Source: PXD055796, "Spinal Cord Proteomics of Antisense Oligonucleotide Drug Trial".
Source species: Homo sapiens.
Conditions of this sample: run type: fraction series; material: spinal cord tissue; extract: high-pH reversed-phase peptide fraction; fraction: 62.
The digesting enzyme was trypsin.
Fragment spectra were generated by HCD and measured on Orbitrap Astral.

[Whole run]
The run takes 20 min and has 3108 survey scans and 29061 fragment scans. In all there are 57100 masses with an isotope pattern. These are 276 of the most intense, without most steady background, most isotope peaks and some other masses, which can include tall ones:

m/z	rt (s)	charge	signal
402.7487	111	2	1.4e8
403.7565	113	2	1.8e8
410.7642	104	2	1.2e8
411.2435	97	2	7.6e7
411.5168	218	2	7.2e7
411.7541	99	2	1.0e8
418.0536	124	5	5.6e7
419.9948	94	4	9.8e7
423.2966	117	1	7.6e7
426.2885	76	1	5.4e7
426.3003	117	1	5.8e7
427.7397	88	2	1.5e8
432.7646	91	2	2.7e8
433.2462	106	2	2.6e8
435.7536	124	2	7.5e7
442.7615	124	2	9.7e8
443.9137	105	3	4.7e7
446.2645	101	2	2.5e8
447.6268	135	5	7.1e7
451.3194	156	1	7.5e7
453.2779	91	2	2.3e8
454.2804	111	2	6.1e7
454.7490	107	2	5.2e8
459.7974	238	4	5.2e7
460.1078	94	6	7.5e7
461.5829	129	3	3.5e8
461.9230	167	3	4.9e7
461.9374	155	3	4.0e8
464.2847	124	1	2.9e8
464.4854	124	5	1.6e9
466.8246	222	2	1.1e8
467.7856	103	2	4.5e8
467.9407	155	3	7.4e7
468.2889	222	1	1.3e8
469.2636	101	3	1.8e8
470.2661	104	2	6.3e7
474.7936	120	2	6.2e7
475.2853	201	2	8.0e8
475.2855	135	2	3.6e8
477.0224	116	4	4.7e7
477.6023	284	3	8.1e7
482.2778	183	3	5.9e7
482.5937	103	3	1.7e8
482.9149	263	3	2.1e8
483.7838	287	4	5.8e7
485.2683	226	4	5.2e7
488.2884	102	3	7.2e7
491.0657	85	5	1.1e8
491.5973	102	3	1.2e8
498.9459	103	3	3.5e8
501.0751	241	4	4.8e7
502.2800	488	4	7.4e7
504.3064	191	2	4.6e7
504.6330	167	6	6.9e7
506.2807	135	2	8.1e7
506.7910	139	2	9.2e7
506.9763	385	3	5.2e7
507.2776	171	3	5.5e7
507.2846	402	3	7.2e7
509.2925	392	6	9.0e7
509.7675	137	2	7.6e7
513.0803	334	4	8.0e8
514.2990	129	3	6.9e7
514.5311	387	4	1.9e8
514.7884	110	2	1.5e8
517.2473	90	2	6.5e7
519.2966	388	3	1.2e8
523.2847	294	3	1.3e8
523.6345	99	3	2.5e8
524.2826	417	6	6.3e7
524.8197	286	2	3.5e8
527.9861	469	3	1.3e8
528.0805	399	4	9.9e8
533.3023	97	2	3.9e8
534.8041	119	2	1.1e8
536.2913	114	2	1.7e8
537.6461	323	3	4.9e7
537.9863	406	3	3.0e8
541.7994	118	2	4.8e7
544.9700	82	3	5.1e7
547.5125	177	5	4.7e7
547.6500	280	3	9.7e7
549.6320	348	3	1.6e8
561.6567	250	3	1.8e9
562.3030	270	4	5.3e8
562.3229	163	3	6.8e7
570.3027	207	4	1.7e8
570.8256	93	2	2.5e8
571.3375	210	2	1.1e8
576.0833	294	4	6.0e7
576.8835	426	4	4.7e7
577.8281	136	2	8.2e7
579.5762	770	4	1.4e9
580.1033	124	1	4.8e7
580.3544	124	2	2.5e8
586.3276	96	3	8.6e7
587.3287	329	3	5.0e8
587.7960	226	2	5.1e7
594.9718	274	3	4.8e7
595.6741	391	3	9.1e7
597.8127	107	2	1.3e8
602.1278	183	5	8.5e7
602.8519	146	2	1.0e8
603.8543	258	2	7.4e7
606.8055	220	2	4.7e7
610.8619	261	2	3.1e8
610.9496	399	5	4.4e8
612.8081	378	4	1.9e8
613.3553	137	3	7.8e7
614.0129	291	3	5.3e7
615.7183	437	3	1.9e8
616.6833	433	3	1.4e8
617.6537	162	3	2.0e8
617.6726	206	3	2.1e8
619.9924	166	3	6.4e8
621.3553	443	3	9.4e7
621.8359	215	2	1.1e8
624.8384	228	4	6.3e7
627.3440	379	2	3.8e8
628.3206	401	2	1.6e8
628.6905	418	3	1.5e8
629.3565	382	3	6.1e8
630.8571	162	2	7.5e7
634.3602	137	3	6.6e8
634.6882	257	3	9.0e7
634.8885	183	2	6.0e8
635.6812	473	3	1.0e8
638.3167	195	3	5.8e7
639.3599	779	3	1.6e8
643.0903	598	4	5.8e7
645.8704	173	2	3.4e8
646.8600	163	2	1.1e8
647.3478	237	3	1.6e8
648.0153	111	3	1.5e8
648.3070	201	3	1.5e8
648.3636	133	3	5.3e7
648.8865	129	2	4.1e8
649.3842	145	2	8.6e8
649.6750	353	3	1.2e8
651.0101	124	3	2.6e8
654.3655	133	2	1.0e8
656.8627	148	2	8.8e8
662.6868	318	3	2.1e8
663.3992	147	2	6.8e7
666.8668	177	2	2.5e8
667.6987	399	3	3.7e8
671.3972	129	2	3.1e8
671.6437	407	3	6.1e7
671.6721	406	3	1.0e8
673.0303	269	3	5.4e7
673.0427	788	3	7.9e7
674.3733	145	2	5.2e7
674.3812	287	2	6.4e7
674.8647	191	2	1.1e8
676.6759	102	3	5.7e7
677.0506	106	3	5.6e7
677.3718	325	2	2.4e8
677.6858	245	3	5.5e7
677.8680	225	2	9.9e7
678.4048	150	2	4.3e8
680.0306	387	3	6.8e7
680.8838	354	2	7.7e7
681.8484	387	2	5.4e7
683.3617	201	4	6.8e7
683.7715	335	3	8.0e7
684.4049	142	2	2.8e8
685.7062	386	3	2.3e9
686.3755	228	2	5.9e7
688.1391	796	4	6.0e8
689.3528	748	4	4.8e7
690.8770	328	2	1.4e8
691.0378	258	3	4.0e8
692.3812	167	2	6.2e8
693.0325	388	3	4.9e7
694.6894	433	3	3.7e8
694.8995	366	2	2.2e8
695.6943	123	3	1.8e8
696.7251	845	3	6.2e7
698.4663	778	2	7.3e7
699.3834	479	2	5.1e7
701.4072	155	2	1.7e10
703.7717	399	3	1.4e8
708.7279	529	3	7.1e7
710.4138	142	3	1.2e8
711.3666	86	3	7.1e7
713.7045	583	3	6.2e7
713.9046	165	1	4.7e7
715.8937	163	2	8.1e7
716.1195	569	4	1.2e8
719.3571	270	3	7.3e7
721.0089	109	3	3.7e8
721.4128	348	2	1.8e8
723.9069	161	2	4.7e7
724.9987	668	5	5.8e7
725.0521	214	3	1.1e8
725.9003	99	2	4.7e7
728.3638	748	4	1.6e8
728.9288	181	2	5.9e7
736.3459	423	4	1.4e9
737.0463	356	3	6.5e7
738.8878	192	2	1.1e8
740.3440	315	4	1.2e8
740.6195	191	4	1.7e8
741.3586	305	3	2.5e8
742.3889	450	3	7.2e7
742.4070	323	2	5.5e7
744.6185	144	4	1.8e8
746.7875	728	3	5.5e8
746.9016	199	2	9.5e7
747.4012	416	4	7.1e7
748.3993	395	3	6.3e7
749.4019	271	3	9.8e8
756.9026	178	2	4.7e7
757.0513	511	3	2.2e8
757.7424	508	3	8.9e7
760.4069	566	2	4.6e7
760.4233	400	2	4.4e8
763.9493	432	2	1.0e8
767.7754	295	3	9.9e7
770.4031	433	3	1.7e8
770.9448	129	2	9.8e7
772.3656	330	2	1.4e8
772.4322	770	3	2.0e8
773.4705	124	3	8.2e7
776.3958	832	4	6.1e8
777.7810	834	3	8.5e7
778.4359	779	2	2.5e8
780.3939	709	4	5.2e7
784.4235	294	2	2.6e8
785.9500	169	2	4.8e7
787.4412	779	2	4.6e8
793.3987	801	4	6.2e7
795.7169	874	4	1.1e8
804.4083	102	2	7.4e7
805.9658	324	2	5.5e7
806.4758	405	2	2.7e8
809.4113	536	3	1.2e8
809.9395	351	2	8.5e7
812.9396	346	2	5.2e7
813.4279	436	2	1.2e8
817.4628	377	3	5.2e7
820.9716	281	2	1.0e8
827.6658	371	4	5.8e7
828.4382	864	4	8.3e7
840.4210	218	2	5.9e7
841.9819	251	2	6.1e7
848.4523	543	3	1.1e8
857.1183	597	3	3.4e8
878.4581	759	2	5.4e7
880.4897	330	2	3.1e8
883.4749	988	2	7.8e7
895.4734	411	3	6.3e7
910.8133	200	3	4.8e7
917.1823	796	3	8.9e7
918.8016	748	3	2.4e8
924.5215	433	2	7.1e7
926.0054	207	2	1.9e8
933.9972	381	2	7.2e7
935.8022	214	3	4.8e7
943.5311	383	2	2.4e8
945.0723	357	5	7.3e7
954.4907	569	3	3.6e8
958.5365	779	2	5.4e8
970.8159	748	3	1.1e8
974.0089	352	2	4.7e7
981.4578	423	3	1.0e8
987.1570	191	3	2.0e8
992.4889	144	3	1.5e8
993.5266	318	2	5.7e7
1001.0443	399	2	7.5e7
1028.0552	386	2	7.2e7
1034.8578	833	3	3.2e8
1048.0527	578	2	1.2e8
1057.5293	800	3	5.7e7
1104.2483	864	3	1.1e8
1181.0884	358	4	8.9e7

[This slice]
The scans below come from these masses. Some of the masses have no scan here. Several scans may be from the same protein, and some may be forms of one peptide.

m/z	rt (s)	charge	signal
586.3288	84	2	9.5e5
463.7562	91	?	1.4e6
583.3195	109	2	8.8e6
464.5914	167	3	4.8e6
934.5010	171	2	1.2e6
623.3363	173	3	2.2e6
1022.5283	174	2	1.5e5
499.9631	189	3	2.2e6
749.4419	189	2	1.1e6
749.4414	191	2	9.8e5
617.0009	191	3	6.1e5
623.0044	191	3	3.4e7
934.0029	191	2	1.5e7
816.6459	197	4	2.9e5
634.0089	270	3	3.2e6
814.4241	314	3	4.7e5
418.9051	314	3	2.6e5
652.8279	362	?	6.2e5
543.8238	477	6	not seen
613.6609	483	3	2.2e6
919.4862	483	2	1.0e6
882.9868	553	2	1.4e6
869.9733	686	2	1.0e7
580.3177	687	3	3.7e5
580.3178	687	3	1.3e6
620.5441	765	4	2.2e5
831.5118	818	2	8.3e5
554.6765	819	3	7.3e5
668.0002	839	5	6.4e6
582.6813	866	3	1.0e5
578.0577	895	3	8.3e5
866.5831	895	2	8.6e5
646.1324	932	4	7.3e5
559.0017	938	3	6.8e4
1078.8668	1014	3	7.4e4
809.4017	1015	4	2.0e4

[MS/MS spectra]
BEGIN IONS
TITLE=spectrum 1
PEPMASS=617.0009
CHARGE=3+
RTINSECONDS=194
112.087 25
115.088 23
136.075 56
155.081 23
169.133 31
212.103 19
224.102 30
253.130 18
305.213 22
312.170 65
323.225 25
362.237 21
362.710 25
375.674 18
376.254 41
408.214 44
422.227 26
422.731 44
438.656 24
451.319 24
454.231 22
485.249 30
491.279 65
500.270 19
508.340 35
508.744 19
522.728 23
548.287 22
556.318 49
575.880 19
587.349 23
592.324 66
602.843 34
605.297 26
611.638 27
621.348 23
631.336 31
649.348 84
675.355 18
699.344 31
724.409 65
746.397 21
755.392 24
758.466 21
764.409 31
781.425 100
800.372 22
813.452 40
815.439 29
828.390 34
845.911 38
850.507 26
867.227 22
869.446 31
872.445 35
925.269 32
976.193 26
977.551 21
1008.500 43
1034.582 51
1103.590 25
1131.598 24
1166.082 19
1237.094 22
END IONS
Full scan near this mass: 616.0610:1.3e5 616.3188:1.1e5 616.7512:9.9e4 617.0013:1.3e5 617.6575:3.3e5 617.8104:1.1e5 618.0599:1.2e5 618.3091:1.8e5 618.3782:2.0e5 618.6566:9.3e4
Possible identities:
#1 [TMTpro]-GETGPS[Dehydrated]GPVGPAGAVGPR (fairly high)
From: Collagen alpha-2(I) chain (COL1A2, P08123)
Labelled peaks:
y6 556.318
y8 724.409
y8^2 362.710
y9 781.425
y11 977.551
y12 1034.582
y13 1103.590
b1 362.237
b2 491.279
b3 592.324
b4 649.348
b5 746.397
b7 872.445
y3-NH3 312.170
y9-NH3 764.409
b4-H2O 631.336
a4 621.348
internal-GPS[Dehydrated] 224.102
R-NH3 immonium 112.087
tag ion 305.213

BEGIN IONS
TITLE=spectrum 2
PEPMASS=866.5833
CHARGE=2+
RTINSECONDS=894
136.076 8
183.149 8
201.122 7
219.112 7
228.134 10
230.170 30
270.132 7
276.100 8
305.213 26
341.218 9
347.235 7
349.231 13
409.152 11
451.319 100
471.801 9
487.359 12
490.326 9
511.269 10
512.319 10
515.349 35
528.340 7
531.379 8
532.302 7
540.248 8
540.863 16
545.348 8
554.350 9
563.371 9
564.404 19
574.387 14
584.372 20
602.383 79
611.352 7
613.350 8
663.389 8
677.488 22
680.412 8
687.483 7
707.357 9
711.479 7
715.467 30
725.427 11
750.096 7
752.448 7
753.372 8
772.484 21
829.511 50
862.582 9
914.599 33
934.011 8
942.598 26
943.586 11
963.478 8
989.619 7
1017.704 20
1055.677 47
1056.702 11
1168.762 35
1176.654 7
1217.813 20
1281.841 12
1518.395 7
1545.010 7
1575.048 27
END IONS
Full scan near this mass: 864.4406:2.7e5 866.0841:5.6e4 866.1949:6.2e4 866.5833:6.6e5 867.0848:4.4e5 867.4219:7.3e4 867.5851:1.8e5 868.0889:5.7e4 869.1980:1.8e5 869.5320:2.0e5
Possible identities:
#1 [TMTpro]-PLSIGGIIILK[TMTpro] (high)
From: 26S proteasome non-ATPase regulatory subunit 1 (PSMD1, Q99460)
Labelled peaks:
y1 451.319
y2 564.404
y3 677.488
y7 1017.704
y9 1217.813
b2 515.349
b3 602.383
b4 715.467
b5 772.484
b6 829.511
b7 942.598
b8 1055.677
b9 1168.762
b10 1281.841
b3-H2O 584.372
a2 487.359
a3 574.387
a7 914.599
internal-LS 201.122
internal-IGG 228.134
internal-IGGI 341.218
tag ion 305.213

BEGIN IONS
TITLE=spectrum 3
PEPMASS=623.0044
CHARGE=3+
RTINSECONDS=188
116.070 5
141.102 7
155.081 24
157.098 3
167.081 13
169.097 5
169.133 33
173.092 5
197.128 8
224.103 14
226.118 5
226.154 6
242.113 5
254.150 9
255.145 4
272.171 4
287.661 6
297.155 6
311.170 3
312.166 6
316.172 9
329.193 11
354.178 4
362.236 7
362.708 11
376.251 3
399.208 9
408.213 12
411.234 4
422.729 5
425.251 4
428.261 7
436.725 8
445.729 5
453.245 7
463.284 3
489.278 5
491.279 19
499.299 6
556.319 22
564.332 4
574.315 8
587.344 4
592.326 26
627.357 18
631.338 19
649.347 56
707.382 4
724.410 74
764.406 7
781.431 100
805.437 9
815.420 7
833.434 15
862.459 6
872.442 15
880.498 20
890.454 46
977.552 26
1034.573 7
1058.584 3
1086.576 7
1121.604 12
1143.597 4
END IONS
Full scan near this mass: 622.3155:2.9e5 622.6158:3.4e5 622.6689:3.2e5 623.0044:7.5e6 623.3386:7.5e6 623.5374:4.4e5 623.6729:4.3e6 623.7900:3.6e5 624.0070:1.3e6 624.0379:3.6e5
Compared with scan 1, this peptide measures about 18.01 Da heavier. Shared peaks include that scan's b3, b4, y6, y8, y8^2, y9, y11 and y12. Moved by the same mass: scan 1's b7 to 890.454, y13 to 1121.604.
Possible identities:
#1 [TMTpro]-GETGPSGPVGPAGAVGPR (high)
From: Collagen alpha-2(I) chain (COL1A2, P08123)
Labelled peaks:
y2 272.171
y3 329.193
y4 428.261
y5 499.299
y6 556.319
y7 627.357
y8 724.410
y8^2 362.708
y9 781.431
y10 880.498
y11 977.552
y11^2 489.278
y12 1034.573
y13 1121.604
b1 362.236
b2 491.279
b3 592.326
b4 649.347
b6 833.434
b7 890.454
b9 1086.576
b10 1143.597
y2-NH3 255.145
y3-NH3 312.166
y4-NH3 411.234
y8-NH3 707.382
y9-NH3 764.406
b3-H2O 574.315
b4-H2O 631.338
b6-H2O 815.420
b7-H2O 872.442
a2 463.284
a3 564.332
a6 805.437
a7 862.459
a9 1058.584
internal-PA-CO 141.102
internal-GP 155.081
internal-VG 157.098
internal-PA 169.097
internal-PV-CO 169.133
internal-PV 197.128
internal-GPS-H2O 224.103
internal-GPA 226.118
internal-GPS 242.113
internal-GPV 254.150
internal-PAGA 297.155
internal-GPVG 311.170
internal-PAGAVG 453.245

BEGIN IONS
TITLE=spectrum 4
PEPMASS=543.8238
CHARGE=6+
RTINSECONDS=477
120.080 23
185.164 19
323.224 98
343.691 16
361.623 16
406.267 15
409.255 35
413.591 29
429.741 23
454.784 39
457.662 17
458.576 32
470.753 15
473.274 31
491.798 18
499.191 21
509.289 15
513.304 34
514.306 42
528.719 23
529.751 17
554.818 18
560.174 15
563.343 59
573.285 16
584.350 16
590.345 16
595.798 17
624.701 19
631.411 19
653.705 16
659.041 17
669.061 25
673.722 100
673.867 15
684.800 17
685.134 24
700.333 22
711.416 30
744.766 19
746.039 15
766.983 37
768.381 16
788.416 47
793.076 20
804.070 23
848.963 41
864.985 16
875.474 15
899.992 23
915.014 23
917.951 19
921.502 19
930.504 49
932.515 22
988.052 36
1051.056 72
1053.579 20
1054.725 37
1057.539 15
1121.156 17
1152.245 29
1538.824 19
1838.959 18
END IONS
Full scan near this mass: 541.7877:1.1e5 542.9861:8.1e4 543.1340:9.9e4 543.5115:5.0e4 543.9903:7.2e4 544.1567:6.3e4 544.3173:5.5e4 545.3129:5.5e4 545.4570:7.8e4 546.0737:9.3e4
Possible identities: not identified

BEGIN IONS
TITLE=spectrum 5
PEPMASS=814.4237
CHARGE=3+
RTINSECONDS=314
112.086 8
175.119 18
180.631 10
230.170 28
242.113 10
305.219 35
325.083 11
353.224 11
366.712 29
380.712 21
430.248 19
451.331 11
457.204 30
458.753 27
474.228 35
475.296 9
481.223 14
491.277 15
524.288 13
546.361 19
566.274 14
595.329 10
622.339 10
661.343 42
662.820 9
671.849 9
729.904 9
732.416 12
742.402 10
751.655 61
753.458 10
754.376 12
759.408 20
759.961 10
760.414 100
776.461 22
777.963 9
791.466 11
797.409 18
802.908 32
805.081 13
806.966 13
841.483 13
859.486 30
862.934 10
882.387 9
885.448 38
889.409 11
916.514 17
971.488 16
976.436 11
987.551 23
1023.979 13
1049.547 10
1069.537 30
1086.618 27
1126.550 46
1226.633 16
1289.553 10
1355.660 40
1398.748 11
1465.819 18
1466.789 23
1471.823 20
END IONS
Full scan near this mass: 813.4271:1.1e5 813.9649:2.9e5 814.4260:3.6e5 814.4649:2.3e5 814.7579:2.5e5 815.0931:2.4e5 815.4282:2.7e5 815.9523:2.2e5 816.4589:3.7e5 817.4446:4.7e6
Possible identities:
#1 [TMTpro]-GEP[Oxidation]GVVGAVGTAGPSGPSGLP[Oxidation]GER (medium)
From: Collagen alpha-2(I) chain (COL1A2, P08123), if the peptide is right
Labelled peaks:
y1 175.119
y4 474.228
y9 885.448
y11 1069.537
y12 1126.550
y15 1355.660
b2 491.277
b4 661.343
b5 760.414
b6 859.486
b7 916.514
b8 987.551
b9 1086.618
y4-NH3 457.204
y17-H2O^2 754.376
b5-H2O 742.402
b6-H2O 841.483
internal-GPS 242.113
R-NH3 immonium 112.086

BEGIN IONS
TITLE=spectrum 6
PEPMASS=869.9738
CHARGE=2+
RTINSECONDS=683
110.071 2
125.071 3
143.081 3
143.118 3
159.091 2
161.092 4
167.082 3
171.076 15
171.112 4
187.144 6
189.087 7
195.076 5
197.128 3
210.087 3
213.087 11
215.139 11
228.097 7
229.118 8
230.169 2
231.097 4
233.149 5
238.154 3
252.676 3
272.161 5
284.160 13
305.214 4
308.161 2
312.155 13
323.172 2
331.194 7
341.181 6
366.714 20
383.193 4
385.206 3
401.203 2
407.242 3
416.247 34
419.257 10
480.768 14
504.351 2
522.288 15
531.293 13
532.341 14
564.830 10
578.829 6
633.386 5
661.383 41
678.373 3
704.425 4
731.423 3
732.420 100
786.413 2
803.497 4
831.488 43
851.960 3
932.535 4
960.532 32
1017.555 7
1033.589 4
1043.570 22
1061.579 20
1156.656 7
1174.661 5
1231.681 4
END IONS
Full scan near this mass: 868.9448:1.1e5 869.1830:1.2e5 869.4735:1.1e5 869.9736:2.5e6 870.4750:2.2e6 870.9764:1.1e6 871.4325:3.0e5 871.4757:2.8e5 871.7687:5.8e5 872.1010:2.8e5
Possible identities:
#1 [TMTpro]-NLEAVETLGSTSTI (high)
From: Sodium/potassium-transporting ATPase subunit alpha-2 (ATP1A2, P50993) (or a close relative)
Labelled peaks:
y2 233.149
y7 678.373
b1 419.257
b2 532.341
b3 661.383
b4 732.420
b5 831.488
b6 960.532
b7 1061.579
b8 1174.661
b9 1231.681
y2-H2O 215.139
b7-H2O 1043.570
b8-H2O 1156.656
a2 504.351
a3 633.386
a4 704.425
a5 803.497
a6 932.535
a7 1033.589
internal-AV-CO 143.118
internal-ST-CO 161.092
internal-ST-H2O 171.076
internal-AV 171.112
internal-ST 189.087
internal-ET-H2O 213.087
internal-VE 229.118
internal-ET 231.097
internal-TLG 272.161
internal-AVET 401.203
tag ion 305.214

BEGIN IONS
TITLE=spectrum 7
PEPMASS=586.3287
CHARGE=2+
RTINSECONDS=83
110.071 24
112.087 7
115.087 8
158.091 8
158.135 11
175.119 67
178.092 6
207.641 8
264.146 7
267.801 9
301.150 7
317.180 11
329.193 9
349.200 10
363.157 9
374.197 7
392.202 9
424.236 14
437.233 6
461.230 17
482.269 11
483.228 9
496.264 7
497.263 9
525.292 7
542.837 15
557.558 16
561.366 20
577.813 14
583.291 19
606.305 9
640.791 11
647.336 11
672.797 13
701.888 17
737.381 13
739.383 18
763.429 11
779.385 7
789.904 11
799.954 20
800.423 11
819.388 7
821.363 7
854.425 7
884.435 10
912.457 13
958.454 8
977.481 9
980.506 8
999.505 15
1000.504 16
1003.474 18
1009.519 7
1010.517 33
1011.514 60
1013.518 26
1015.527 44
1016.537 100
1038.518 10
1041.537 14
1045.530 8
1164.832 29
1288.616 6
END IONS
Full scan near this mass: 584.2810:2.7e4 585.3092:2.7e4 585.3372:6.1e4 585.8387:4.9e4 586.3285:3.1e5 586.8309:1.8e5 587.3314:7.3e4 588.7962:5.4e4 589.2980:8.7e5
Possible identities:
#1 [TMTpro]-ANVSSPHR (high)
From: Proteasome inhibitor PI31 subunit (PSMF1, Q92530)
Labelled peaks:
y1 175.119
y4 496.264
y5 583.291
b5 763.429
y1-NH3 158.091
y3-NH3 392.202
y7-NH3 779.385
b7-NH3 980.506
a3 561.366
p-NH3^2 577.813
H immonium 110.071
R-NH3 immonium 112.087

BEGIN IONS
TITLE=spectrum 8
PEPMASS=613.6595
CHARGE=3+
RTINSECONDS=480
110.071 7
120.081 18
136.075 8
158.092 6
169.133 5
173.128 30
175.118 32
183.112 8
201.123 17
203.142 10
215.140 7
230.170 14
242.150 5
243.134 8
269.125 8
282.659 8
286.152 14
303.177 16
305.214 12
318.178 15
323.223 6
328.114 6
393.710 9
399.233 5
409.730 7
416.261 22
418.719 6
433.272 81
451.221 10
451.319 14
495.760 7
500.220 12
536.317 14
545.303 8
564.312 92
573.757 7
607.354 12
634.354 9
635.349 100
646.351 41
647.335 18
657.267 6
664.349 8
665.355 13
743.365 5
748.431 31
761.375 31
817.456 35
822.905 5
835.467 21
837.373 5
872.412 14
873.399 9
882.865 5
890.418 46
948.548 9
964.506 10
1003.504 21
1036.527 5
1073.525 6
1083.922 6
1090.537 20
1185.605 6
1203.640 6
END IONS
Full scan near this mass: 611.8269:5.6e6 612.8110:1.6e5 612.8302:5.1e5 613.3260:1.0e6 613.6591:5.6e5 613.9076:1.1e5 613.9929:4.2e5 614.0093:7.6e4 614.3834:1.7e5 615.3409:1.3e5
Possible identities:
#1 [TMTpro]-QMALSLEDTELQR isolated at M+1 (high)
From: Isoform 2 of Rhotekin (RTKN, Q9BST9-2)
Labelled peaks:
y1 175.118
y2 303.177
y3 416.261
y4 545.303
y5 646.351
y6 761.375
y7 890.418
y8 1003.504
y9 1090.537
b1 433.272
b2 564.312
b3 635.349
b4 748.431
b5 835.467
b6 948.548
y1-NH3 158.092
y2-NH3 286.152
y3-NH3 399.233
y6-H2O 743.365
y7-H2O 872.412
y7-NH3 873.399
y10-H2O 1185.605
b5-H2O 817.456
a2 536.317
a3 607.354
internal-LS-CO 173.128
internal-LS-H2O 183.112
internal-LS 201.123
internal-LE-CO 215.140
internal-LQ 242.150
internal-LE 243.134
tag ion 305.214

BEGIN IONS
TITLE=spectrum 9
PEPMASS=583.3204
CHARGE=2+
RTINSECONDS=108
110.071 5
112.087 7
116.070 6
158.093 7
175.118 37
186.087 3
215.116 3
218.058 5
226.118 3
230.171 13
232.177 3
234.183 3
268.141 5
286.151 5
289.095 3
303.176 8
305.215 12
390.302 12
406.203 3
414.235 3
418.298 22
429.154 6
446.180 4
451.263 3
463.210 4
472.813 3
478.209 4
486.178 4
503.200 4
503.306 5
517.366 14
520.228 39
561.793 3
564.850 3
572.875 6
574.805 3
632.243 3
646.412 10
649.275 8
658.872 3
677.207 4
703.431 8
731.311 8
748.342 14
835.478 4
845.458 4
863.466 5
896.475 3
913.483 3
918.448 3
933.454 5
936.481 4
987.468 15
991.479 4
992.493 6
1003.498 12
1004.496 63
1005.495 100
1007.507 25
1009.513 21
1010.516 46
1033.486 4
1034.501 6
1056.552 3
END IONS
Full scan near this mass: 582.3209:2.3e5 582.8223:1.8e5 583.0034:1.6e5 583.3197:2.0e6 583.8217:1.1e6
Possible identities:
#1 [TMTpro]-IVEGC[Carbamidomethyl]QR (high)
From: Sodium/potassium-transporting ATPase subunit alpha-2 (ATP1A2, P50993) (or a close relative)
Labelled peaks:
y1 175.118
y2 303.176
y3 463.210
y4 520.228
y5 649.275
y6 748.342
b1 418.298
b2 517.366
b3 646.412
b4 703.431
b5 863.466
y1-NH3 158.093
y2-NH3 286.151
y3-NH3 446.180
y4-NH3 503.200
y5-NH3 632.243
y6-NH3 731.311
b5-H2O 845.458
a1 390.302
p-NH3^2 574.805
R-NH3 immonium 112.087
tag ion 305.215

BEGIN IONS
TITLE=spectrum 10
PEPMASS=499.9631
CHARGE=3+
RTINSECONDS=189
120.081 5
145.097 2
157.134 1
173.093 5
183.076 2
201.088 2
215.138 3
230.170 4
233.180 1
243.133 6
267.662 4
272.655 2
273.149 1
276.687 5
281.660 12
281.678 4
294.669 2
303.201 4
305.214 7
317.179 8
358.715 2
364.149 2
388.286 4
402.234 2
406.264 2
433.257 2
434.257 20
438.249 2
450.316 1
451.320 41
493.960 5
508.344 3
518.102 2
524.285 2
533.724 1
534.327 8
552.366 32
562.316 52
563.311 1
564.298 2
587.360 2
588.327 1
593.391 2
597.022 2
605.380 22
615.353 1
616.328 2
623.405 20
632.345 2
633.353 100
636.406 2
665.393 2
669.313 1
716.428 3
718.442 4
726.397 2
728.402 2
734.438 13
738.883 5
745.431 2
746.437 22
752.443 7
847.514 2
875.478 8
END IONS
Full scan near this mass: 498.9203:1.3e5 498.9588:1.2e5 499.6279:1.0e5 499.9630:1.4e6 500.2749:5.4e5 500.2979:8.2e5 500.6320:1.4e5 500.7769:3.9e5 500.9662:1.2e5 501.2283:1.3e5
Possible identities:
#1 [TMTpro]-EQALEATK[TMTpro] (high)
From: Isoform 2 of Rhotekin (RTKN, Q9BST9-2) (or a close relative)
Labelled peaks:
y1 451.320
y2 552.366
y2^2 276.687
y3 623.405
y4 752.443
b1 434.257
b2 562.316
b3 633.353
b4 746.437
b5 875.478
y3-H2O^2 303.201
y4-H2O 734.438
y5-H2O 847.514
b3-NH3 616.328
a1 406.264
a4 718.442
p-H2O^3 493.960
internal-AT-CO 145.097
internal-AT 173.093
internal-EA-H2O 183.076
internal-EA 201.088
internal-LE-CO 215.138
internal-LE 243.133
tag ion 305.214

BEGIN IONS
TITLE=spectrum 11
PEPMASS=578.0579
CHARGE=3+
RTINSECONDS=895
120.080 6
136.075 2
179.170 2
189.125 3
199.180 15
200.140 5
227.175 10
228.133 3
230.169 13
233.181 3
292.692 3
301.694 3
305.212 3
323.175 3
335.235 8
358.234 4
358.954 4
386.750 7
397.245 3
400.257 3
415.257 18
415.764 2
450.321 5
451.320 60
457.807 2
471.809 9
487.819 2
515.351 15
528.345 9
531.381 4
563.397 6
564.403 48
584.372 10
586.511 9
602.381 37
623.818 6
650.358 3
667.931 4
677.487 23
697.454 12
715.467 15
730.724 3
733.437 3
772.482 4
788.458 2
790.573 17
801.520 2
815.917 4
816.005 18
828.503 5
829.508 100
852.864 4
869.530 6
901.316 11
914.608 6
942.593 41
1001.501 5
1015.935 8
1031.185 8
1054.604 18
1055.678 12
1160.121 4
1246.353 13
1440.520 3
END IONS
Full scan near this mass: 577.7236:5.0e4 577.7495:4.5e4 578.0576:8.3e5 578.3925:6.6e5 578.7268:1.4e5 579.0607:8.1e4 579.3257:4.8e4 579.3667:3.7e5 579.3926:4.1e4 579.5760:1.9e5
Same neutral mass as scan 2, at another charge and at about the same time. The peaks in common include scan 2's b4, b5, b6, b7, b8, y1, y2 and y3.
Possible identities:
#1 [TMTpro]-PLSIGGIIILK[TMTpro] (high)
From: 26S proteasome non-ATPase regulatory subunit 1 (PSMD1, Q99460)
Labelled peaks:
y1 451.320
y2 564.403
y3 677.487
y4 790.573
b2 515.351
b3 602.381
b4 715.467
b5 772.482
b6 829.508
b7 942.593
b8 1055.678
b3-H2O 584.372
b4-H2O 697.454
internal-II-CO 199.180
internal-II 227.175
internal-IGG 228.133
tag ion 305.212

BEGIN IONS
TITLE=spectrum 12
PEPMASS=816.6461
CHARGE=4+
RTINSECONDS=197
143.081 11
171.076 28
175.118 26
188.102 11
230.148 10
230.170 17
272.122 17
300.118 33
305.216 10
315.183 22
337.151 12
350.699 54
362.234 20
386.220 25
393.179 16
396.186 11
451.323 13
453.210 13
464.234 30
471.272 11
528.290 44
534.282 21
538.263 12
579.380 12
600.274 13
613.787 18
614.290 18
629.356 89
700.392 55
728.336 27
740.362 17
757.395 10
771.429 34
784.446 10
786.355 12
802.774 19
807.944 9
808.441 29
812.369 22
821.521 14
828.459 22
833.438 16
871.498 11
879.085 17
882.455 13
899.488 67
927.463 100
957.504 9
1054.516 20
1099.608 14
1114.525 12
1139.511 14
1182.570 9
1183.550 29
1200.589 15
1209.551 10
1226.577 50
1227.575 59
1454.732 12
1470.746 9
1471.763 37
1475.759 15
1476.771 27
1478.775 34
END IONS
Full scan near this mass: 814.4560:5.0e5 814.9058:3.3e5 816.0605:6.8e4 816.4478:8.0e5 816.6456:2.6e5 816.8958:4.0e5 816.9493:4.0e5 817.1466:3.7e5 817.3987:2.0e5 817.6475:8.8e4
Possible identities:
#1 [TMTpro]-GPP[Oxidation]GAAGAP[Oxidation]GPQGFQGPAGEP[Oxidation]GEP[Oxidation]GQTGPAGAR (very low)
From: Collagen alpha-2(I) chain (COL1A2, P08123), if the peptide is right
Labelled peaks:
y1 175.118
y5 471.272
y6 528.290
y8 757.395
y10 927.463
y10^2 464.234
y13 1226.577
y13^2 613.787
b1 362.234
b4 629.356
b5 700.392
b6 771.429
b7 828.459
b8 899.488
y8-NH3 740.362
y13-NH3 1209.551
a8 871.498
internal-AA 143.081
internal-P[Oxidation]G 171.076
internal-GEP[Oxidation] 300.118
internal-P[Oxidation]GPQ 396.186
internal-P[Oxidation]GPQG 453.210
internal-P[Oxidation]GPQGF 600.274
tag ion 305.216
y13^2 M+1 614.290
y13 M+1 1227.575

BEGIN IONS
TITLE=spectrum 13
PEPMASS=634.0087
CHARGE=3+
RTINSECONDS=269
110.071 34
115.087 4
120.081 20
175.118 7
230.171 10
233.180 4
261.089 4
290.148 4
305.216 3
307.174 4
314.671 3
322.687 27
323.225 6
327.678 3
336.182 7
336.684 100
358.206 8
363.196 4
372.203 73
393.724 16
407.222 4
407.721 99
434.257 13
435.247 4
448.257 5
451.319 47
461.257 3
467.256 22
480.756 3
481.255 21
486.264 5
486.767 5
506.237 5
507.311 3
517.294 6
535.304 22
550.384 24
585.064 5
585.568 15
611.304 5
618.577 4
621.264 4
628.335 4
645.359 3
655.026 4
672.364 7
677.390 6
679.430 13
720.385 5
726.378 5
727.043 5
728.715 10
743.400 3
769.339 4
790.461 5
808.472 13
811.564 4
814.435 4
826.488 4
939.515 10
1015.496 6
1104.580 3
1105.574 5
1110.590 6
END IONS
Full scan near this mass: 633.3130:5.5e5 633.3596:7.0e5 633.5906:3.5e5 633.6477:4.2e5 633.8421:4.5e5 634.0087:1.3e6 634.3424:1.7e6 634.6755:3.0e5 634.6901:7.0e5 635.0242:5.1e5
Possible identities:
#1 [TMTpro]-ETHAAFMEEVK[TMTpro] (high)
From: Dystrophin-related protein 2 (DRP2, Q13474)
Labelled peaks:
y1 451.319
y2 550.384
y3 679.430
y4 808.472
y5 939.515
b1 434.257
b2 535.304
b3 672.364
b3^2 336.684
b4 743.400
b4^2 372.203
b5 814.435
b5^2 407.721
b6^2 481.255
b8^2 611.304
y4-H2O 790.461
y5-H2O^2 461.257
b2-H2O 517.294
b3-H2O^2 327.678
b4-H2O^2 363.196
a2 507.311
p-NH3^3 628.335
internal-ME 261.089
internal-AAF 290.148
H immonium 110.071
F immonium 120.081
tag ion 305.216

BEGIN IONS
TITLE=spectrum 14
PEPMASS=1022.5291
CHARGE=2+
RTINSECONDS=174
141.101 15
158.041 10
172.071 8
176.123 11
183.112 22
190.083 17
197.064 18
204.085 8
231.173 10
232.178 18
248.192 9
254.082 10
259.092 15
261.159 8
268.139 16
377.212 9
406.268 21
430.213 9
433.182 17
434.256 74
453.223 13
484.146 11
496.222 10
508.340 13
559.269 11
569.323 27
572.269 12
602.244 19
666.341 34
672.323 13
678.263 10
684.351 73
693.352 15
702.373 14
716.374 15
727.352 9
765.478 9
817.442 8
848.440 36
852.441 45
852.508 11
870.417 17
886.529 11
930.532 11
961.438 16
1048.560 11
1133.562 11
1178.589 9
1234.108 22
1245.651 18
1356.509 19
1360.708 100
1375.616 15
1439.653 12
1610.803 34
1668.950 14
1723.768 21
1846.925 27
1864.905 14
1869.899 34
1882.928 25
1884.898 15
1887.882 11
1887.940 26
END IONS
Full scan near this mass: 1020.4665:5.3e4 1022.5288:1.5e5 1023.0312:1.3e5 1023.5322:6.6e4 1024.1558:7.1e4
Possible identities:
#1 [TMTpro]-EYSPAATTAEN[Ammonia-loss]GGGK[TMTpro] (very low)
From: Sodium/potassium-transporting ATPase subunit alpha-2 (ATP1A2, P50993), if the peptide is right
Labelled peaks:
y2 508.340
y6 848.440
y12 1360.708
y14 1610.803
b1 434.256
b3 684.351
b5 852.441
y5-NH3 702.373
y11-H2O 1245.651
b3-H2O 666.341
b9-H2O 1178.589
a2 569.323
internal-GGG 172.071

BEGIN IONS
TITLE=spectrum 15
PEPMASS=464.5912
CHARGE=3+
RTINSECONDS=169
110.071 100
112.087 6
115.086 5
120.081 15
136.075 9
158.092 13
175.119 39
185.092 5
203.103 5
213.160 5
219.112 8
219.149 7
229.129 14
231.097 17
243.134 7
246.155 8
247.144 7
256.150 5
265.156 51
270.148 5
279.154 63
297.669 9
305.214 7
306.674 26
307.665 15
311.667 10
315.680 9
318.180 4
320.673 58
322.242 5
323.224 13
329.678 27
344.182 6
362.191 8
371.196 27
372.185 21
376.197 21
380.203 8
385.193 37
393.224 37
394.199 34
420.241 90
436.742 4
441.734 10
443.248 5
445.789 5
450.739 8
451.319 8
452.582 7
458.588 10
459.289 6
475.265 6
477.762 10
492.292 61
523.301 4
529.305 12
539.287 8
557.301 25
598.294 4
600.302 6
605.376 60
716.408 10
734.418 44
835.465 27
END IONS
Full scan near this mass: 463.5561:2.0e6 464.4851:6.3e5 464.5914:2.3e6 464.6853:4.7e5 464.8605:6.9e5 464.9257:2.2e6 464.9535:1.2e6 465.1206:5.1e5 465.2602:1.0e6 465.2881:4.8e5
Possible identities:
#1 [TMTpro]-N[Deamidated]HTEIVFAR (high)
From: Sodium/potassium-transporting ATPase subunit alpha-2 (ATP1A2, P50993) (or a close relative)
Labelled peaks:
y1 175.119
y2 246.155
y3 393.224
y4 492.292
y5 605.376
y6 734.418
y7 835.465
b1 420.241
b2 557.301
b2^2 279.154
b3^2 329.678
b4^2 394.199
b5^2 450.739
y1-NH3 158.092
y2-NH3 229.129
y3-NH3 376.197
y4-NH3 475.265
y6-H2O 716.408
y8-H2O^2 477.762
b2-H2O 539.287
b2-H2O^2 270.148
b3-H2O^2 320.673
b4-H2O^2 385.193
b5-H2O^2 441.734
a2 529.305
p-H2O^3 458.588
internal-TE-CO 203.103
internal-IV 213.160
internal-FA 219.112
internal-VF-CO 219.149
internal-TE 231.097
internal-EI 243.134
internal-VF 247.144
internal-VFA 318.180
internal-TEI 344.182
internal-TEIV 443.248
H immonium 110.071
R-NH3 immonium 112.087
F immonium 120.081
tag ion 305.214

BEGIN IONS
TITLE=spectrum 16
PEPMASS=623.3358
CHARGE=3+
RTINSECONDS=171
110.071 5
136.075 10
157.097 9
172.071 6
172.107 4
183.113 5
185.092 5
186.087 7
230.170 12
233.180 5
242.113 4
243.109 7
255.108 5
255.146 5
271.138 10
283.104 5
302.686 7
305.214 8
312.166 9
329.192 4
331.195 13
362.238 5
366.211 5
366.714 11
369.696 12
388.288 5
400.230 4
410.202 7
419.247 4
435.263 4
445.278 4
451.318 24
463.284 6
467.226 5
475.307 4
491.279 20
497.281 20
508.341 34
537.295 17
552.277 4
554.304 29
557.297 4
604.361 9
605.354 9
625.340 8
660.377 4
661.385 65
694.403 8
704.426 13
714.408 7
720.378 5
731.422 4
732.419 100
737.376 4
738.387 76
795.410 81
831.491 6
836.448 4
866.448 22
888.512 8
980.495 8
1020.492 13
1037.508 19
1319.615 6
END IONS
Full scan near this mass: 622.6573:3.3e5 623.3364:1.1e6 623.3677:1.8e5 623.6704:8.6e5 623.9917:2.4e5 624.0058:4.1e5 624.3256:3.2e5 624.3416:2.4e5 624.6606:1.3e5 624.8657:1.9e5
Possible identities:
#1 [TMTpro]-GEIGAVGNAGP[Oxidation]AGPAGPR (fairly high)
From: Collagen alpha-2(I) chain (COL1A2, P08123)
Labelled peaks:
y3 329.192
y4 400.230
y5 497.281
y6 554.304
y7 625.340
y8 738.387
y8^2 369.696
y9 795.410
y10 866.448
y11 980.495
y12 1037.508
b1 362.238
b2 491.279
b3 604.361
b4 661.385
b5 732.419
b6 831.491
b7 888.512
y2-NH3 255.146
y3-NH3 312.166
y12-NH3 1020.492
b5-H2O 714.408
a2 463.284
a5 704.426
internal-VG 157.097
internal-GN 172.071
internal-P[Oxidation]A 185.092
internal-NA 186.087
internal-AGP[Oxidation] 242.113
internal-GNA 243.109
internal-VGN 271.138
internal-P[Oxidation]AGPA 410.202
internal-P[Oxidation]AGPAG 467.226
tag ion 305.214

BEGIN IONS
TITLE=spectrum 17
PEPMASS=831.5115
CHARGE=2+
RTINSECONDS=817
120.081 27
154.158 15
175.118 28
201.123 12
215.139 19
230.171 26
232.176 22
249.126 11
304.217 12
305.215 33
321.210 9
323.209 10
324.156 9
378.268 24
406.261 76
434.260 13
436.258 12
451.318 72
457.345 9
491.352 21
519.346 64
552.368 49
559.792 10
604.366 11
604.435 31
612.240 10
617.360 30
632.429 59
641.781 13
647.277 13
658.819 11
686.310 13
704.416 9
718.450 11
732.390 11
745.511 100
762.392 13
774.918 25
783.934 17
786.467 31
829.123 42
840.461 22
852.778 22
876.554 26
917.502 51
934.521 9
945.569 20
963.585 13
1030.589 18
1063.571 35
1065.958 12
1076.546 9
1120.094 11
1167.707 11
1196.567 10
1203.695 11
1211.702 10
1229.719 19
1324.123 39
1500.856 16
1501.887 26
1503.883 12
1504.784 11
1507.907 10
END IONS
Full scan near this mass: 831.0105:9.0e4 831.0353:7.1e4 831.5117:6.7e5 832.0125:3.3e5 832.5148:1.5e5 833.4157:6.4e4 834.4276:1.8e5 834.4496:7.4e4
Possible identities:
#1 [TMTpro]-TLLLMSFTK[TMTpro] (high)
From: Trafficking protein particle complex subunit 10 (TRAPPC10, P48553)
Labelled peaks:
y1 451.318
y2 552.368
y4 786.467
y5 917.502
y6 1030.589
b1 406.261
b2 519.346
b3 632.429
b4 745.511
b5 876.554
b6 963.585
b8 1211.702
b6-H2O 945.569
a1 378.268
a2 491.352
a3 604.435
F immonium 120.081
tag ion 305.215

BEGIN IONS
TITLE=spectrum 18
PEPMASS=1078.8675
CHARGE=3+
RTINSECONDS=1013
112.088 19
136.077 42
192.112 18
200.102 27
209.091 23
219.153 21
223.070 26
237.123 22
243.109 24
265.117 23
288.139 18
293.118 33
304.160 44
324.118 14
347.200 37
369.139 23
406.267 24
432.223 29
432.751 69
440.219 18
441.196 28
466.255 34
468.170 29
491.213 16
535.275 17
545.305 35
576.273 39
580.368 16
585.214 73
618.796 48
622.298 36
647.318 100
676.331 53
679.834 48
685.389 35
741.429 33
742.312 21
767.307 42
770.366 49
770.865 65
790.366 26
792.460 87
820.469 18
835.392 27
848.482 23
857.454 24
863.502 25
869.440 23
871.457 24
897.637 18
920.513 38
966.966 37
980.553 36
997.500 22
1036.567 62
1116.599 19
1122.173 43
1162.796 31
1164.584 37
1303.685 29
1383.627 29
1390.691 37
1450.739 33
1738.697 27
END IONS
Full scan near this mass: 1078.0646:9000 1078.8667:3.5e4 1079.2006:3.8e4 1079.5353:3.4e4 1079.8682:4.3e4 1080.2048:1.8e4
Possible identities:
#1 [TMTpro]-TVGMVAGDEETYEVFADLFDPVIQER (fairly high)
From: Creatine kinase U-type, mitochondrial (CKMT1A, P12532)
Labelled peaks:
y2 304.160
y3 432.223
y4 545.305
y6 741.429
y9 1116.599
b1 406.267
b5 792.460
b6 863.502
b7 920.513
b9 1164.584
R-NH3 immonium 112.088
Y immonium 136.077

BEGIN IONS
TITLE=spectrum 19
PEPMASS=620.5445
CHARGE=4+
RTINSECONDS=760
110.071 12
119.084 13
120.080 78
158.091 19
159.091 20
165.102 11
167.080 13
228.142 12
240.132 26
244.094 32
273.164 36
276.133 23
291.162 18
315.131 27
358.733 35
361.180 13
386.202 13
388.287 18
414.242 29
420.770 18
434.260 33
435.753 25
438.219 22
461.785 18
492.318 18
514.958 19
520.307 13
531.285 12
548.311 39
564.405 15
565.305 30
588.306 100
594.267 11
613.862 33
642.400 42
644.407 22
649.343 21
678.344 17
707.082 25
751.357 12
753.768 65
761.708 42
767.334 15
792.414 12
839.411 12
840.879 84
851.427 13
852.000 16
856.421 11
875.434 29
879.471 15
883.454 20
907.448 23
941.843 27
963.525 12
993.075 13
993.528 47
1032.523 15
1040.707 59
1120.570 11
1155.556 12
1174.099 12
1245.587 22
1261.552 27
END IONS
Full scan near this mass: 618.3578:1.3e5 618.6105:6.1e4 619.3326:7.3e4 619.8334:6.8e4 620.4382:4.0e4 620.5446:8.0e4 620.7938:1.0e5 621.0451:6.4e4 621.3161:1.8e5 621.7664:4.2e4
Possible identities:
#1 [TMTpro]-EMQDAFQNAYM[Oxidation]ELGGLGER (low)
#2 [TMTpro]-EM[Oxidation]QDAFQNAYMELGGLGER (low)
From: Sodium/potassium-transporting ATPase subunit alpha-2 (ATP1A2, P50993)
Labelled peaks, assuming the first:
y3 361.180
y5 531.285
y6 588.306
b1 434.260
y1-NH3 158.091
F immonium 120.080

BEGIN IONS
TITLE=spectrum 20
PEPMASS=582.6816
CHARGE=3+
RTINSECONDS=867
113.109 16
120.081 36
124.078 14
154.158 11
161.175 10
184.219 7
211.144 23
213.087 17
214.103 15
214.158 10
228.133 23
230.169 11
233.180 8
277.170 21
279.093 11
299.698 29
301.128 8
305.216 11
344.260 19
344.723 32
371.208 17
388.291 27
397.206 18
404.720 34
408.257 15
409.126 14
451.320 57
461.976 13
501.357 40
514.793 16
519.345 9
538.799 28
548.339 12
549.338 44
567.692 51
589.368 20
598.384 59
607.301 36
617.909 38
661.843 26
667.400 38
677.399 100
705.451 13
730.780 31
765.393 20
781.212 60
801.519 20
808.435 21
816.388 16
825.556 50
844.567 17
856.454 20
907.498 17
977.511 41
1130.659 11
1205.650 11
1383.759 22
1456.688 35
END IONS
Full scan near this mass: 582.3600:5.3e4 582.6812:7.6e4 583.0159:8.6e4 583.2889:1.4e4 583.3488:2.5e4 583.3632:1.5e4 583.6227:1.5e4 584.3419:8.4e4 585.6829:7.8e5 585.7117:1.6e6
Possible identities:
#1 [TMTpro]-MLQMVQLFK[TMTpro] (high)
From: SEC14 domain and spectrin repeat-containing protein 1 (SESTD1, Q86VW0)
Labelled peaks:
y1 451.320
y2 598.384
y2^2 299.698
b2 549.338
b3 677.399
b4 808.435
b5 907.498
b7-H2O 1130.659
a1 408.257
F immonium 120.081
tag ion 305.216

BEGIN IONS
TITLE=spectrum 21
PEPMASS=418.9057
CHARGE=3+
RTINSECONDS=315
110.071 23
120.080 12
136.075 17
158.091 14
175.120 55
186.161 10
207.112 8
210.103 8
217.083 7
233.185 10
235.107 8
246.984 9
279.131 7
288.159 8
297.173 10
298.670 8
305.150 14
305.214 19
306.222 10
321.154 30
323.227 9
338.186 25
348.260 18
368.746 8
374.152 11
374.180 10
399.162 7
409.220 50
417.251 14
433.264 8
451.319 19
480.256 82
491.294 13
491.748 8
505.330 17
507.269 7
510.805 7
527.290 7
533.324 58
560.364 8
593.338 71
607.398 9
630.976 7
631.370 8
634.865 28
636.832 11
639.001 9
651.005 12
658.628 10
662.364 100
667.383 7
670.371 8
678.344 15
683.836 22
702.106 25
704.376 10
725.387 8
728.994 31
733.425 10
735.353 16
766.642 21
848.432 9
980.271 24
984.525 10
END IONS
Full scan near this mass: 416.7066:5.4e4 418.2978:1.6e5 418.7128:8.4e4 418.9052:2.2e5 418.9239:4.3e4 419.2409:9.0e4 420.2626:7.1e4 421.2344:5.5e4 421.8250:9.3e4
Possible identities:
#1 [TMTpro]-M[Oxidation]TTAILER (very low)
#2 [TMTpro]-YQELLER (very low)
Labelled peaks, assuming the first:
y1 175.120
y3 417.251
b4 725.387
y1-NH3 158.091
tag ion 305.214

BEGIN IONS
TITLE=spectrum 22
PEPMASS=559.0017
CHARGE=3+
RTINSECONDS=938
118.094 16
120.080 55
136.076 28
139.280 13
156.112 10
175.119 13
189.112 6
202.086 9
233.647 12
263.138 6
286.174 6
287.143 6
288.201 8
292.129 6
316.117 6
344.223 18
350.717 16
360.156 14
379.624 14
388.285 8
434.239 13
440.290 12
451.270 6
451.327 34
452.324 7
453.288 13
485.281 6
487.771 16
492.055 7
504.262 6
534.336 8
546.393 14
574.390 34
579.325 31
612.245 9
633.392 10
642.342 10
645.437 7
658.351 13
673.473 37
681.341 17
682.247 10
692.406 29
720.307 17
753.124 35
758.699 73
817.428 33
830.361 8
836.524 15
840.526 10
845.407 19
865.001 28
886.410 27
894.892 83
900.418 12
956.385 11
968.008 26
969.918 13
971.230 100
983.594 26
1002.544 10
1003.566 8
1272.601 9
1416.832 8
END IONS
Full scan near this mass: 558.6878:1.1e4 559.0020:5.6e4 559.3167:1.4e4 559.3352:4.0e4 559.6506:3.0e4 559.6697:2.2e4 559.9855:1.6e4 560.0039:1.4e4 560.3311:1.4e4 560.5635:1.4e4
Possible identities:
#1 [TMTpro]-LGVVYFLQYIR (high)
From: Protein sel-1 homolog 1 (SEL1L, Q9UBV2)
Labelled peaks:
y1 175.119
y2 288.201
y3 451.270
y4 579.325
y5 692.406
y7 1002.544
b3 574.390
b5 836.524
b6 983.594
y3-NH3 434.239
a3 546.393
F immonium 120.080
Y immonium 136.076

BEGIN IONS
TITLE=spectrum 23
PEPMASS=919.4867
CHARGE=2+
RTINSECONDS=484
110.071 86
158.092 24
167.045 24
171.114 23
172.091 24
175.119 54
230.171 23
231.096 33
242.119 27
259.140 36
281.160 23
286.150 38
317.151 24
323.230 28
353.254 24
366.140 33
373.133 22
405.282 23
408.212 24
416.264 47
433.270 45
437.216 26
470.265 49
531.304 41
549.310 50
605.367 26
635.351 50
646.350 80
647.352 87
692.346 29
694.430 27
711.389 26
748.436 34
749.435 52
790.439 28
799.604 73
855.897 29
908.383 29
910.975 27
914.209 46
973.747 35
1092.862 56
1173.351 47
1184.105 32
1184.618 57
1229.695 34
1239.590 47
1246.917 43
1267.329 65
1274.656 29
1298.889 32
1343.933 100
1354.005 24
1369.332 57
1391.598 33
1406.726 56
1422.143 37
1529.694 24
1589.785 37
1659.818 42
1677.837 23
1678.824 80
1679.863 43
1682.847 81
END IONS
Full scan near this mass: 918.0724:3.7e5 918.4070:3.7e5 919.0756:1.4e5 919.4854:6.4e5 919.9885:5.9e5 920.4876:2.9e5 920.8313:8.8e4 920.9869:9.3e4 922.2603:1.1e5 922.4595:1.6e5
Possible identities:
#1 [TMTpro]-QMALSLEDTELQR (high)
From: Isoform 2 of Rhotekin (RTKN, Q9BST9-2)
Labelled peaks:
y1 175.119
y3 416.264
y5 646.350
y11 1274.656
b1 433.270
b3 635.351
b4 748.436
y1-NH3 158.092
y2-NH3 286.150
a1 405.282
p-NH3^2 910.975

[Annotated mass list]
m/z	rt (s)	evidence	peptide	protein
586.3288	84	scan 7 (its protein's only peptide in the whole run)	[TMTpro]-ANVSSPHR	PSMF1 (rests on one peptide)
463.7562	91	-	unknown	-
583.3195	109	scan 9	[TMTpro]-IVEGC[Carbamidomethyl]QR	ATP1A2 (or a close relative)
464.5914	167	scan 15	[TMTpro]-N[Deamidated]HTEIVFAR	ATP1A2 (or a close relative)
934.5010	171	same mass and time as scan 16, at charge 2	[TMTpro]-GEIGAVGNAGP[Oxidation]AGPAGPR	COL1A2
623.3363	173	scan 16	[TMTpro]-GEIGAVGNAGP[Oxidation]AGPAGPR	COL1A2
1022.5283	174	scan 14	[TMTpro]-EYSPAATTAEN[Ammonia-loss]GGGK[TMTpro] (only a guess)	ATP1A2, if the peptide is right
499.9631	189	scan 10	[TMTpro]-EQALEATK[TMTpro]	RTKN (or a close relative)
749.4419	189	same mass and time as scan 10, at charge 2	[TMTpro]-EQALEATK[TMTpro]	RTKN (or a close relative)
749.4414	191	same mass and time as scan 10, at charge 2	[TMTpro]-EQALEATK[TMTpro]	RTKN (or a close relative)
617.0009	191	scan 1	[TMTpro]-GETGPS[Dehydrated]GPVGPAGAVGPR	COL1A2
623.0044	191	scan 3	[TMTpro]-GETGPSGPVGPAGAVGPR	COL1A2
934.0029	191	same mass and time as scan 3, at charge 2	[TMTpro]-GETGPSGPVGPAGAVGPR	COL1A2
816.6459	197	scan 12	[TMTpro]-GPP[Oxidation]GAAGAP[Oxidation]GPQGFQGPAGEP[Oxidation]GEP[Oxidation]GQTGPAGAR (only a guess)	COL1A2, if the peptide is right
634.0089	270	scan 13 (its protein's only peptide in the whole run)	[TMTpro]-ETHAAFMEEVK[TMTpro]	DRP2 (rests on one peptide)
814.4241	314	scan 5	[TMTpro]-GEP[Oxidation]GVVGAVGTAGPSGPSGLP[Oxidation]GER (uncertain)	COL1A2, if the peptide is right
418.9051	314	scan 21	[TMTpro]-M[Oxidation]TTAILER (only a guess)	-
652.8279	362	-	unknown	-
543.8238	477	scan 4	unknown	-
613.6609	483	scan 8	[TMTpro]-QMALSLEDTELQR isolated at M+1	RTKN
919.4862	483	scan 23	[TMTpro]-QMALSLEDTELQR	RTKN
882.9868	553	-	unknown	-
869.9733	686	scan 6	[TMTpro]-NLEAVETLGSTSTI	ATP1A2 (or a close relative)
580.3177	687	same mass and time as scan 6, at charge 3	[TMTpro]-NLEAVETLGSTSTI	ATP1A2 (or a close relative)
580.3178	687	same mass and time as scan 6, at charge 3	[TMTpro]-NLEAVETLGSTSTI	ATP1A2 (or a close relative)
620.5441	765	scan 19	[TMTpro]-EMQDAFQNAYM[Oxidation]ELGGLGER (site uncertain)	ATP1A2
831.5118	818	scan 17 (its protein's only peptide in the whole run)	[TMTpro]-TLLLMSFTK[TMTpro]	TRAPPC10 (rests on one peptide)
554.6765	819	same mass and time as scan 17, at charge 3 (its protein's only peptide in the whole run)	[TMTpro]-TLLLMSFTK[TMTpro]	TRAPPC10 (rests on one peptide)
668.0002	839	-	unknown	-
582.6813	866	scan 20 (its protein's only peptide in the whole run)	[TMTpro]-MLQMVQLFK[TMTpro]	SESTD1 (rests on one peptide)
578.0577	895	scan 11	[TMTpro]-PLSIGGIIILK[TMTpro]	PSMD1
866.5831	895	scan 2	[TMTpro]-PLSIGGIIILK[TMTpro]	PSMD1
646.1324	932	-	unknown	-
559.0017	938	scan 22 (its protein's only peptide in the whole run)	[TMTpro]-LGVVYFLQYIR	SEL1L (rests on one peptide)
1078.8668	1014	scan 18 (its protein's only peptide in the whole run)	[TMTpro]-TVGMVAGDEETYEVFADLFDPVIQER	CKMT1A (rests on one peptide)
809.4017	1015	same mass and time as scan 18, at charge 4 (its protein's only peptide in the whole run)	[TMTpro]-TVGMVAGDEETYEVFADLFDPVIQER	CKMT1A (rests on one peptide)

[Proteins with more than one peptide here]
- Scans 1, 3 and 16: 2 peptides of Collagen alpha-2(I) chain (COL1A2, P08123). These scans cover residues 265-282 and 979-996 of its 1366 residues. Scans 5 and 12 may belong here too.
- Scans 6, 9, 15 and 19: 4 peptides of Sodium/potassium-transporting ATPase subunit alpha-2 (ATP1A2, P50993). These scans cover residues 358-371, 530-548, 681-689 and 698-704 of its 1020 residues. 3 of the peptides could also come from a close relative. Scan 14 may belong here too.
- Scans 8, 10 and 23: 2 peptides of Isoform 2 of Rhotekin (RTKN, Q9BST9-2). These scans cover residues 18-30 and 53-60 of its 550 residues. 1 of the peptides could also come from a close relative.